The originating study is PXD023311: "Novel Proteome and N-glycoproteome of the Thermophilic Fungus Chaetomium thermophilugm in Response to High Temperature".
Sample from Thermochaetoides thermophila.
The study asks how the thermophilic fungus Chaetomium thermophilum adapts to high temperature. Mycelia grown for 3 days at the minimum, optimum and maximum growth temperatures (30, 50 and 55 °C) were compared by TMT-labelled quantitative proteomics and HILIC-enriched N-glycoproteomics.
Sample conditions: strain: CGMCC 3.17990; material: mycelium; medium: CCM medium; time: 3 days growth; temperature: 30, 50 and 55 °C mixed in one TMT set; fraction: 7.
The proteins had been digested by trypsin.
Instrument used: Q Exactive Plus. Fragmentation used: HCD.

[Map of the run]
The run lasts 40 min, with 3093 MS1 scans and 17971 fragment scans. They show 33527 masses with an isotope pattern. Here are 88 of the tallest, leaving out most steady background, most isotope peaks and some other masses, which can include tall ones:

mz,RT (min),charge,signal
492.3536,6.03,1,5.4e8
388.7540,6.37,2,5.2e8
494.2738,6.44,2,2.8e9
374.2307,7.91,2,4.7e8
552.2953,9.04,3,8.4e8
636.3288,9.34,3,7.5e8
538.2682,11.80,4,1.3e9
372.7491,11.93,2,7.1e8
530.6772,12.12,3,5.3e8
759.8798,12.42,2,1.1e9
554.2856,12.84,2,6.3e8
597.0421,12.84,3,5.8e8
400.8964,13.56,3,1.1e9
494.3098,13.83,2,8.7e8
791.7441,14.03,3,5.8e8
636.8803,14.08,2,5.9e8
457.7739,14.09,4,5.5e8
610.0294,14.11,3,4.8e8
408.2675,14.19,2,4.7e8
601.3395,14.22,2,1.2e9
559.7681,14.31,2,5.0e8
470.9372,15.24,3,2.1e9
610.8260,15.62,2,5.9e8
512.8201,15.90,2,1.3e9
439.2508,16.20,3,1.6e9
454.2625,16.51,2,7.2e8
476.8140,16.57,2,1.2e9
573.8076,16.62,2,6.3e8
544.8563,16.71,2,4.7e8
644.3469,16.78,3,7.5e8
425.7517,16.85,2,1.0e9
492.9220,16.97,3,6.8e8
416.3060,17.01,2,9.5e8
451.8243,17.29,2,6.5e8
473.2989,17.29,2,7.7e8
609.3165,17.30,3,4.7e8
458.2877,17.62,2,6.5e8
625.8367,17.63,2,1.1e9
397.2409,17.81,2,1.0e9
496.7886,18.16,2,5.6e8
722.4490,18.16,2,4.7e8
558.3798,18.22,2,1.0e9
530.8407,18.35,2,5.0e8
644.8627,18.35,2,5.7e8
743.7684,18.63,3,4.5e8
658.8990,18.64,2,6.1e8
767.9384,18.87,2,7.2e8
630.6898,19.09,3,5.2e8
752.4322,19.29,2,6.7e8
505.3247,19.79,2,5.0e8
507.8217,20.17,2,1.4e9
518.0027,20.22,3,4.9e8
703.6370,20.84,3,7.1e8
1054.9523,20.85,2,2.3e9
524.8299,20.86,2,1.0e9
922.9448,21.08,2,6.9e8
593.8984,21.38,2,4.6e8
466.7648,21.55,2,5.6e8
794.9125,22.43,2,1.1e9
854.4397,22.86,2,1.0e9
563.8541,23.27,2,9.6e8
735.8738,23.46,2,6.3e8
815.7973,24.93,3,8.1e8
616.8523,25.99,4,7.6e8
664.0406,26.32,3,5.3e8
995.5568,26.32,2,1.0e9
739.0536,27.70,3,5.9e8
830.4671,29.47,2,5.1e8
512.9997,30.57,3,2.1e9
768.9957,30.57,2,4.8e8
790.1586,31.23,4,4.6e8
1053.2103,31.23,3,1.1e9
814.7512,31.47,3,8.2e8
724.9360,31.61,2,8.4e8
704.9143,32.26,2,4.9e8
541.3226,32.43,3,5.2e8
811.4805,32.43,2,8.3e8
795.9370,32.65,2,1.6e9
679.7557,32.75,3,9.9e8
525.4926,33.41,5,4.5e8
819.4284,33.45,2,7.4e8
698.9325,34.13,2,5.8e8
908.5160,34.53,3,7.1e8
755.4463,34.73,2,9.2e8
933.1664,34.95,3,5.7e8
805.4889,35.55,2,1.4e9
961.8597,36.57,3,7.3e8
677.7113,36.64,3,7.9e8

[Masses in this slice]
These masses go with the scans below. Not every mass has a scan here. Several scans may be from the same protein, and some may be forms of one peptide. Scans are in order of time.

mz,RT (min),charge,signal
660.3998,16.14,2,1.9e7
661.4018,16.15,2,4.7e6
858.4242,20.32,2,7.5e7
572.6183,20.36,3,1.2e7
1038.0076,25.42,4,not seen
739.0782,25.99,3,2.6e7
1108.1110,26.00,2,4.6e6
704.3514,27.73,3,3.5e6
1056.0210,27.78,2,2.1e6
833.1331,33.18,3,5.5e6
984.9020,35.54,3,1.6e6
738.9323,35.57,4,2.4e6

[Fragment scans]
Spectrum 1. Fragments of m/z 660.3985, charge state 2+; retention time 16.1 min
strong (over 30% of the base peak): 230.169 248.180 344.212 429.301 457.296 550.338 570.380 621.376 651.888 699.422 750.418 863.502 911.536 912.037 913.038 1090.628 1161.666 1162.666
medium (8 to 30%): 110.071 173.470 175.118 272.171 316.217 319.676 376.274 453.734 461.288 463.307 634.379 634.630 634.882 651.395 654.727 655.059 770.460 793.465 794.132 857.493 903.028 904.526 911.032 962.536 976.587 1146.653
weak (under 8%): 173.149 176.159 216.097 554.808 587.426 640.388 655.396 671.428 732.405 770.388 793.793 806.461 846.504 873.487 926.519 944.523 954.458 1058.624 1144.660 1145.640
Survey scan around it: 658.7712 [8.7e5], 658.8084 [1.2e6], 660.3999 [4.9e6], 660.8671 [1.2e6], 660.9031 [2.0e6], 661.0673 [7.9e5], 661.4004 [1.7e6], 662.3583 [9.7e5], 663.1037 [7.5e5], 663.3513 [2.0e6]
Suggested sequence: [TMT6plex]-NIIEASSK[TMT6plex] (prob. 99%)
Peak annotations:
- 230.17: whole tag
- 316.22: a(1)
- 344.21: b(1)
- 376.27: y(1)
- 429.30: a(2)
- 457.30: b(2)
- 463.31: y(2)
- 550.34: y(3)
- 570.38: b(3)
- 621.38: y(4)
- 651.40: p-H2O 2+
- 651.89: p-NH3 2+
- 671.43: a(4)
- 699.42: b(4)
- 732.41: y(5)-H2O
- 750.42: y(5)
- 770.46: b(5)
- 857.49: b(6)
- 863.50: y(6)
- 926.52: b(7)-H2O
- 944.52: b(7)
- 976.59: y(7)

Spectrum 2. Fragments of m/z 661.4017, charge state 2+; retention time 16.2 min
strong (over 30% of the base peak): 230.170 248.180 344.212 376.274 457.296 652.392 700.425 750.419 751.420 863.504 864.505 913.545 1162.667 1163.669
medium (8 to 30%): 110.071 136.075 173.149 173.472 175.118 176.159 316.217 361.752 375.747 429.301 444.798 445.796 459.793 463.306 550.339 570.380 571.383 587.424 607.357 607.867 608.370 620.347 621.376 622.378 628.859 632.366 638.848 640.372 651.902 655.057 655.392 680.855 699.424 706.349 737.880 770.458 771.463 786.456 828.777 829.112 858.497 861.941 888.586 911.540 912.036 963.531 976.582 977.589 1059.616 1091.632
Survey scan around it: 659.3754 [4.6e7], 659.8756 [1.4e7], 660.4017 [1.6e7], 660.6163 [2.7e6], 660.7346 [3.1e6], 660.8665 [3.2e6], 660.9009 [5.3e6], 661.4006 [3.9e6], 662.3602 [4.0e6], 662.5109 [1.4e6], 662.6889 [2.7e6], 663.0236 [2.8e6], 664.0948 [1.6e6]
Suggested sequence: [TMT6plex]-NIIEASSK[TMT6plex] isolated at M+2 (prob. 99%)
Peak annotations:
- 230.17: whole tag
- 316.22: a(1)
- 344.21: b(1)
- 376.27: y(1)
- 429.30: a(2)
- 457.30: b(2)
- 463.31: y(2)
- 550.34: y(3)
- 570.38: b(3)
- 571.38: b(3) isotope
- 621.38: y(4)
- 622.38: y(4) isotope
- 699.42: b(4)
- 700.43: b(4) isotope
- 750.42: y(5)
- 751.42: y(5) isotope
- 770.46: b(5)
- 771.46: b(5) isotope
- 863.50: y(6)
- 864.51: y(6) isotope
- 976.58: y(7)
- 977.59: y(7) isotope

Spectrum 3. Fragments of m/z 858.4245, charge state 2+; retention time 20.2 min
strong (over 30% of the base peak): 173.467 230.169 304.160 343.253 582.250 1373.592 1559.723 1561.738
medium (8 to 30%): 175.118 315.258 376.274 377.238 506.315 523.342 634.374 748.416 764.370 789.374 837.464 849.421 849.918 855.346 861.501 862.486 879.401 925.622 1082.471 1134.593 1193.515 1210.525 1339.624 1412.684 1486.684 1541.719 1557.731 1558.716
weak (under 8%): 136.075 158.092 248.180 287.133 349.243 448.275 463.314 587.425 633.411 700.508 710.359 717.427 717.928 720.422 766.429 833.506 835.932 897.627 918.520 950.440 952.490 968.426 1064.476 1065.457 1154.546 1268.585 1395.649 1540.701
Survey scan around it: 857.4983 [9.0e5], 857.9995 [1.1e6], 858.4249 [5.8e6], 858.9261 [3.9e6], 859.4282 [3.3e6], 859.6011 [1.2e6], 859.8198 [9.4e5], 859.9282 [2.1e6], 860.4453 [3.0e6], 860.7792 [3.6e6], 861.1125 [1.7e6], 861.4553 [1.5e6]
Suggested sequence: [TMT6plex]-IYQNLGTDYDER (prob. 99%)
Peak annotations:
- 136.08: imm. Y
- 158.09: y(1)-NH3
- 175.12: y(1)
- 230.17: whole tag
- 287.13: y(2)-NH3
- 304.16: y(2)
- 315.26: a(1)
- 343.25: b(1)
- 506.32: b(2)
- 582.25: y(4)
- 634.37: b(3)
- 720.42: a(4)
- 748.42: b(4)
- 833.51: a(5)
- 849.42: p-H2O 2+
- 855.35: y(7)
- 861.50: b(5)
- 918.52: b(6)
- 968.43: y(8)
- 1082.47: y(9)
- 1134.59: b(8)
- 1210.53: y(10)
- 1373.59: y(11)
- 1395.65: b(10)-NH3
- 1412.68: b(10)
- 1541.72: b(11)

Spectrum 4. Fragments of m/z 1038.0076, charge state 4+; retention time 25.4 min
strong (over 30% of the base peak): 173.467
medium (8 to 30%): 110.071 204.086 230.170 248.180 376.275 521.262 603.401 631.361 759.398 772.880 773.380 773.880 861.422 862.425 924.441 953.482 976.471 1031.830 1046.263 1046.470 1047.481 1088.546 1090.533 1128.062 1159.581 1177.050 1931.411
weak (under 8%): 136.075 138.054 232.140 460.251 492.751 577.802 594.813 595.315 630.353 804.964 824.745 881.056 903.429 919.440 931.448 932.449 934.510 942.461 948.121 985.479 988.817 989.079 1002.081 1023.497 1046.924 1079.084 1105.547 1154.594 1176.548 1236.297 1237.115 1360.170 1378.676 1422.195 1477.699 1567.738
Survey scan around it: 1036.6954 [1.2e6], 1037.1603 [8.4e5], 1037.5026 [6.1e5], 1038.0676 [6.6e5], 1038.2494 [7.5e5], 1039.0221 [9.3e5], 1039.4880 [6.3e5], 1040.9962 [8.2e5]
Suggested sequence: not identified

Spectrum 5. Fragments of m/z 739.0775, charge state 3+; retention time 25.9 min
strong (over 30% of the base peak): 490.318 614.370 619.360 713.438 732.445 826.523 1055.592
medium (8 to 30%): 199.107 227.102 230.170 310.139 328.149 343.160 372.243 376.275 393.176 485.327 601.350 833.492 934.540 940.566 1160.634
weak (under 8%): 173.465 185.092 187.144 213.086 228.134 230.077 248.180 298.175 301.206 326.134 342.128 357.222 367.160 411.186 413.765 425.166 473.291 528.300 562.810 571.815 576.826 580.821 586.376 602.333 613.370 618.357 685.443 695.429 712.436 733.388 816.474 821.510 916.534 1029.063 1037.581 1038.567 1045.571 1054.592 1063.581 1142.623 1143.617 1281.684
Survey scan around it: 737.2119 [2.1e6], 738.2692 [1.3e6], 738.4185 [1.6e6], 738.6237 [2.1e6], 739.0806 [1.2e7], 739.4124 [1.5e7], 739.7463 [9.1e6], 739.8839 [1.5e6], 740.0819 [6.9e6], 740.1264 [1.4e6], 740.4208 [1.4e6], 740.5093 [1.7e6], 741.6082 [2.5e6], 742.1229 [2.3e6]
Suggested sequence: [TMT6plex]-AAIEVINDPETTLENK[TMT6plex] (prob. 99%)
Peak annotations:
- 185.09: DP-CO internal
- 199.11: PE-CO internal
- 213.09: DP internal
- 227.10: PE internal
- 228.13: IN internal
- 230.08: ND internal
- 230.17: whole tag
- 301.21: b(1)
- 310.14: PET-H2O internal
- 328.15: PET internal
- 342.13: DPE internal
- 343.16: IND internal
- 372.24: b(2)
- 376.28: y(1)
- 473.29: y(2)-NH3
- 485.33: b(3)
- 490.32: y(2)
- 571.82: y(8)-H2O 2+
- 580.82: y(8) 2+
- 586.38: a(4)
- 601.35: y(3)-H2O
- 602.33: y(3)-NH3
- 614.37: b(4)
- 619.36: y(3)
- 685.44: a(5)
- 695.43: b(5)-H2O
- 713.44: b(5)
- 732.45: y(4)
- 826.52: b(6)
- 833.49: y(5)
- 916.53: y(6)-H2O
- 934.54: y(6)
- 940.57: b(7)
- 1037.58: b(8)-H2O
- 1038.57: b(8)-NH3
- 1045.57: y(7)-H2O
- 1055.59: b(8)
- 1063.58: y(7)
- 1142.62: y(8)-H2O
- 1143.62: y(8)-NH3
- 1160.63: y(8)
- 1281.68: b(10)

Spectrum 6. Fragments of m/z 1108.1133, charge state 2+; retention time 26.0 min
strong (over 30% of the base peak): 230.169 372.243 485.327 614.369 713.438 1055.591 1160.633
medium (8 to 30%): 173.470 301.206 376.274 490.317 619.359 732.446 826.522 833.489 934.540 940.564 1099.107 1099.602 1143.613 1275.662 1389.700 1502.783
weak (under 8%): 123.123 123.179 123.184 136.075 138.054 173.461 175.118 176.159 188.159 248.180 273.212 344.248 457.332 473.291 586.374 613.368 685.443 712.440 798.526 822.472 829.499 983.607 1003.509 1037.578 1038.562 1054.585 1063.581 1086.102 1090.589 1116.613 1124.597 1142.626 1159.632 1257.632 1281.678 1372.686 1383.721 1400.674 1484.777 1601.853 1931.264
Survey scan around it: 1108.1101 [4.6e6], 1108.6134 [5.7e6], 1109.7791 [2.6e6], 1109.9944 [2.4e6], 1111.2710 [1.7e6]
Same neutral mass as scan 5, at another charge and at about the same time. Shared peaks include that scan's y(1), y(2), y(3), y(4), y(5), y(6), y(7) and y(8).
Suggested sequence: [TMT6plex]-AAIEVINDPETTLENK[TMT6plex] (prob. 99%)
Peak annotations:
- 230.17: whole tag
- 273.21: a(1)
- 301.21: b(1)
- 344.25: a(2)
- 372.24: b(2)
- 376.27: y(1)
- 457.33: a(3)
- 473.29: y(2)-NH3
- 485.33: b(3)
- 490.32: y(2)
- 586.37: a(4)
- 614.37: b(4)
- 619.36: y(3)
- 685.44: a(5)
- 713.44: b(5)
- 732.45: y(4)
- 798.53: a(6)
- 826.52: b(6)
- 833.49: y(5)
- 934.54: y(6)
- 940.56: b(7)
- 1037.58: b(8)-H2O
- 1038.56: b(8)-NH3
- 1055.59: b(8)
- 1063.58: y(7)
- 1099.11: p-H2O 2+
- 1099.60: p-NH3 2+
- 1142.63: y(8)-H2O
- 1143.61: y(8)-NH3
- 1160.63: y(8)
- 1275.66: y(9)
- 1281.68: b(10)
- 1372.69: y(10)-NH3
- 1389.70: y(10)
- 1484.78: y(11)-H2O
- 1502.78: y(11)
- 1601.85: y(12)

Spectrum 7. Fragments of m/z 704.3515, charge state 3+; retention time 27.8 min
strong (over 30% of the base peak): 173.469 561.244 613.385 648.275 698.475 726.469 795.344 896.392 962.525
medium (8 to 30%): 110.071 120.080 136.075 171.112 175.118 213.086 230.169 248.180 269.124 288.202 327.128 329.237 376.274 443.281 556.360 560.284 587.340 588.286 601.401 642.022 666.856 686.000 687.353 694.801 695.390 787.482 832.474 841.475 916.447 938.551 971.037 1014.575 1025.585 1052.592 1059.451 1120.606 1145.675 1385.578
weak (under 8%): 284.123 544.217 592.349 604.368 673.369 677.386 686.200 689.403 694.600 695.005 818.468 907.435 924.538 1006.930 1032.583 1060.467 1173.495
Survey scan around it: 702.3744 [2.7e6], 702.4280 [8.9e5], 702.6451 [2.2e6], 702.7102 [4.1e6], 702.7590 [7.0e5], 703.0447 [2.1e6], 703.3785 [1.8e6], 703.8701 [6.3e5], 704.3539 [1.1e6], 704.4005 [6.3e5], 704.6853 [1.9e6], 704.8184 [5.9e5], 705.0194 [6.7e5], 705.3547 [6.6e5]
Suggested sequence: [TMT6plex]-VNLGIPDNYTFSPC[Carbamidomethyl]ER (prob. 99%)
Peak annotations:
- 120.08: imm. F
- 136.08: imm. Y
- 171.11: LG internal
- 175.12: y(1)
- 213.09: PD internal
- 230.17: whole tag
- 327.13: PDN internal
- 329.24: b(1)
- 443.28: b(2)
- 544.22: y(4)-NH3
- 556.36: b(3)
- 561.24: y(4)
- 613.39: b(4)
- 648.28: y(5)
- 698.48: a(5)
- 726.47: b(5)
- 795.34: y(6)
- 896.39: y(7)
- 938.55: b(7)
- 1052.59: b(8)
- 1059.45: y(8)
- 1173.50: y(9)
- 1385.58: y(11)

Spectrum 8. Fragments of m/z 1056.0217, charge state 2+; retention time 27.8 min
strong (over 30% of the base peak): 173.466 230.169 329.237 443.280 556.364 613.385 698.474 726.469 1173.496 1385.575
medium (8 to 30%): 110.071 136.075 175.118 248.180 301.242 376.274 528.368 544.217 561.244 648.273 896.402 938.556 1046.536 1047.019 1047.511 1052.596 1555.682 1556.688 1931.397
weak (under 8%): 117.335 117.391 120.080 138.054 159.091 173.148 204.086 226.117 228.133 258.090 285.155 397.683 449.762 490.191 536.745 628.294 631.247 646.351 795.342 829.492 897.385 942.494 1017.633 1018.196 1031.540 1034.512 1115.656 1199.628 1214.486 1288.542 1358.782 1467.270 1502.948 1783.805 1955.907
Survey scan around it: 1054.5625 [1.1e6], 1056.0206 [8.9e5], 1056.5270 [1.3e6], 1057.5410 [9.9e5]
Same neutral mass as scan 7, at another charge and at about the same time. Recurring here: scan 7's b(7), b(8), y(1), y(4), y(5), y(6), y(9) and y(11).
Suggested sequence: [TMT6plex]-VNLGIPDNYTFSPC[Carbamidomethyl]ER (prob. 99%)
Peak annotations:
- 120.08: imm. F
- 136.08: imm. Y
- 175.12: y(1)
- 228.13: NL internal
- 230.17: whole tag
- 258.09: PC[Carbamidomethyl] internal
- 285.16: NLG internal
- 301.24: a(1)
- 329.24: b(1)
- 443.28: b(2)
- 490.19: PDNY internal
- 528.37: a(3)
- 544.22: y(4)-NH3
- 556.36: b(3)
- 561.24: y(4)
- 613.39: b(4)
- 631.25: y(5)-NH3
- 648.27: y(5)
- 698.47: a(5)
- 726.47: b(5)
- 795.34: y(6)
- 938.56: b(7)
- 1047.02: p-H2O 2+
- 1047.51: p-NH3 2+
- 1052.60: b(8)
- 1173.50: y(9)
- 1385.58: y(11)
- 1555.68: y(13)
- 1556.69: y(13) isotope

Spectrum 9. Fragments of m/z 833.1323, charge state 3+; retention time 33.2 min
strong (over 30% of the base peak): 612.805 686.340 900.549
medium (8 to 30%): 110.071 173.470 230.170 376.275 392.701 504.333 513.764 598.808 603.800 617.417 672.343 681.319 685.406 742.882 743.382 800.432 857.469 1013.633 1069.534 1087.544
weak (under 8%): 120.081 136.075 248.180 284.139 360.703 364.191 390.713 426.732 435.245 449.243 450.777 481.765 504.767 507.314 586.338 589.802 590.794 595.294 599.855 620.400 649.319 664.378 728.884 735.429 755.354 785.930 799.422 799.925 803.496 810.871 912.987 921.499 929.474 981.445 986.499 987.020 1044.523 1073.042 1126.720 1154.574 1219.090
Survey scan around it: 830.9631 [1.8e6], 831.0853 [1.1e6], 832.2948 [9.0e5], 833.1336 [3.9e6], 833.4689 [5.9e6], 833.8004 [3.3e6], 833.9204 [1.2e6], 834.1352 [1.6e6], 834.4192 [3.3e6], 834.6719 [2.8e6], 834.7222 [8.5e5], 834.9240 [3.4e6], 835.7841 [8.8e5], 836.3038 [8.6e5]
Suggested sequence: [TMT6plex]-EQVVN[Deamidated]EGTHFLIPWLQK[TMT6plex] (prob. 99%)
Peak annotations:
- 110.07: imm. H
- 120.08: imm. F
- 230.17: whole tag
- 284.14: PW internal
- 376.28: y(1)
- 450.78: y(5) 2+
- 504.33: y(2)
- 586.34: b(3)
- 603.80: b(9)-H2O 2+
- 612.81: b(9) 2+
- 617.42: y(3)
- 685.41: b(4)
- 686.34: b(10) 2+
- 742.88: b(11) 2+
- 743.38: b(11) 2+ isotope
- 799.42: b(12) 2+
- 799.93: b(12) 2+ isotope
- 800.43: b(5)
- 803.50: y(4)
- 900.55: y(5)
- 929.47: b(6)
- 986.50: b(7)
- 1013.63: y(6)
- 1069.53: b(8)-H2O
- 1087.54: b(8)
- 1126.72: y(7)

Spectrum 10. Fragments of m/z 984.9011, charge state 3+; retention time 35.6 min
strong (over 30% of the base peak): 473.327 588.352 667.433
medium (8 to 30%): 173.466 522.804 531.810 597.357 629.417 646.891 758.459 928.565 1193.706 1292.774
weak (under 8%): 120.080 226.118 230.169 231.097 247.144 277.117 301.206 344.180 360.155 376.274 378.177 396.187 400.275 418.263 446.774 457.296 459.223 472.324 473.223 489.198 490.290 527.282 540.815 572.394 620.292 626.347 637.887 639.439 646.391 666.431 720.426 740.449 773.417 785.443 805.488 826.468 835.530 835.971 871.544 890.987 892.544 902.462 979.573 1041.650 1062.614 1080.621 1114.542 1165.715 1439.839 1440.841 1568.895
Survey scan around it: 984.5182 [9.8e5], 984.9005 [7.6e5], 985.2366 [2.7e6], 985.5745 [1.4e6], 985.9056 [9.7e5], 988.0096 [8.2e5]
Suggested sequence: [TMT6plex]-AVGPIPAGSTLVFETELIGIEGVPK[TMT6plex] (prob. 99%)
Peak annotations:
- 120.08: imm. F
- 226.12: PAG internal
- 230.17: whole tag
- 231.10: ET internal
- 247.14: VF internal
- 277.12: FE internal
- 301.21: b(1)
- 344.18: TEL internal
- 376.27: y(1)
- 400.28: b(2)
- 457.30: b(3)
- 473.22: ETEL internal
- 473.33: y(2)
- 527.28: PAGSTL internal
- 572.39: y(3)
- 629.42: y(4)
- 639.44: a(5)
- 667.43: b(5)
- 740.45: y(5)-H2O
- 758.46: y(5)
- 871.54: y(6)
- 892.54: b(8)
- 928.57: y(7)
- 979.57: b(9)
- 1041.65: y(8)
- 1062.61: b(10)-H2O
- 1080.62: b(10)
- 1165.72: a(11)
- 1193.71: b(11)
- 1292.77: b(12)
- 1439.84: b(13)
- 1440.84: b(13) isotope
- 1568.90: b(14)

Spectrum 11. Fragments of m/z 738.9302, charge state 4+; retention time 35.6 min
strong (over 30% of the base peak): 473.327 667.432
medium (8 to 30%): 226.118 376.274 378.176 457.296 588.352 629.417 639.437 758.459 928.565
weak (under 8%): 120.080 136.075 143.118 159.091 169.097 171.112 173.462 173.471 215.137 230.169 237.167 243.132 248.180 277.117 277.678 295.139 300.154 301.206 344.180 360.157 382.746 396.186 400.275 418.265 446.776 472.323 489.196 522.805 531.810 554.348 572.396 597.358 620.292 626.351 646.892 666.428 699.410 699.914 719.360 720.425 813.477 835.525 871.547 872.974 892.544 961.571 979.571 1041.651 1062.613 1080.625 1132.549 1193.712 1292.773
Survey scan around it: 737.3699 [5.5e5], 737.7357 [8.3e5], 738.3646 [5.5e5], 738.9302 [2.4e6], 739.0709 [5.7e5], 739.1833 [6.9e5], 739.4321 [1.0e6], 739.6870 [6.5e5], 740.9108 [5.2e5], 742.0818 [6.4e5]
Same neutral mass as scan 10, in a different charge state and at about the same time. The peaks in common include that scan's y(1), y(2), y(3), y(4), y(5), y(6), y(7) and y(8).
Suggested sequence: [TMT6plex]-AVGPIPAGSTLVFETELIGIEGVPK[TMT6plex] (prob. 99%)
Peak annotations:
- 120.08: imm. F
- 143.12: IG-CO internal
- 169.10: PA internal
- 171.11: IG internal
- 215.14: TL internal
- 226.12: PAG internal
- 230.17: whole tag
- 237.17: y(2) 2+
- 243.13: EL internal
- 277.12: FE internal
- 300.15: GIE internal
- 301.21: b(1)
- 344.18: TEL internal
- 376.27: y(1)
- 400.28: b(2)
- 457.30: b(3)
- 473.33: y(2)
- 554.35: b(4)
- 572.40: y(3)
- 629.42: y(4)
- 639.44: a(5)
- 667.43: b(5)
- 758.46: y(5)
- 835.53: b(7)
- 871.55: y(6)
- 892.54: b(8)
- 928.57: y(7)
- 961.57: b(9)-H2O
- 979.57: b(9)
- 1041.65: y(8)
- 1062.61: b(10)-H2O
- 1080.63: b(10)
- 1193.71: b(11)
- 1292.77: b(12)

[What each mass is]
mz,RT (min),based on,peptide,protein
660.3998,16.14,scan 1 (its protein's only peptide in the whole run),[TMT6plex]-NIIEASSK[TMT6plex],"Probable methionine--tRNA ligase, mitochondrial (G0SFC0) (rests on one peptide)"
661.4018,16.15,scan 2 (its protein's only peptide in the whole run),[TMT6plex]-NIIEASSK[TMT6plex] isolated at M+2,"Probable methionine--tRNA ligase, mitochondrial (G0SFC0) (rests on one peptide)"
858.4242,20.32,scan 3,[TMT6plex]-IYQNLGTDYDER,Prohibitin (G0SEE1)
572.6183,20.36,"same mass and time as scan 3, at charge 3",[TMT6plex]-IYQNLGTDYDER,Prohibitin (G0SEE1)
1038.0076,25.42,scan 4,unlabelled,-
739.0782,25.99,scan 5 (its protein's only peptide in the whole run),[TMT6plex]-AAIEVINDPETTLENK[TMT6plex],Putative nucleotide exchange factor (G0SE16) (rests on one peptide)
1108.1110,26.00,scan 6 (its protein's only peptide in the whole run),[TMT6plex]-AAIEVINDPETTLENK[TMT6plex],Putative nucleotide exchange factor (G0SE16) (rests on one peptide)
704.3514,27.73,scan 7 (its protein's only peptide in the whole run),[TMT6plex]-VNLGIPDNYTFSPC[Carbamidomethyl]ER,adenosylmethionine decarboxylase (G0SH87) (rests on one peptide)
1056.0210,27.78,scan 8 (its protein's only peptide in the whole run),[TMT6plex]-VNLGIPDNYTFSPC[Carbamidomethyl]ER,adenosylmethionine decarboxylase (G0SH87) (rests on one peptide)
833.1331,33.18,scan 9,[TMT6plex]-EQVVN[Deamidated]EGTHFLIPWLQK[TMT6plex],Prohibitin (G0SEE1)
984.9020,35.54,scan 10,[TMT6plex]-AVGPIPAGSTLVFETELIGIEGVPK[TMT6plex],peptidylprolyl isomerase (G0SAX2)
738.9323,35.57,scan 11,[TMT6plex]-AVGPIPAGSTLVFETELIGIEGVPK[TMT6plex],peptidylprolyl isomerase (G0SAX2)

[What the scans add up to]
- Scans 3 and 9: 2 peptides of Prohibitin (CTHT_0063420, G0SEE1, Chaetomium thermophilum). These scans cover residues 47-63 and 106-117 of its 276 residues.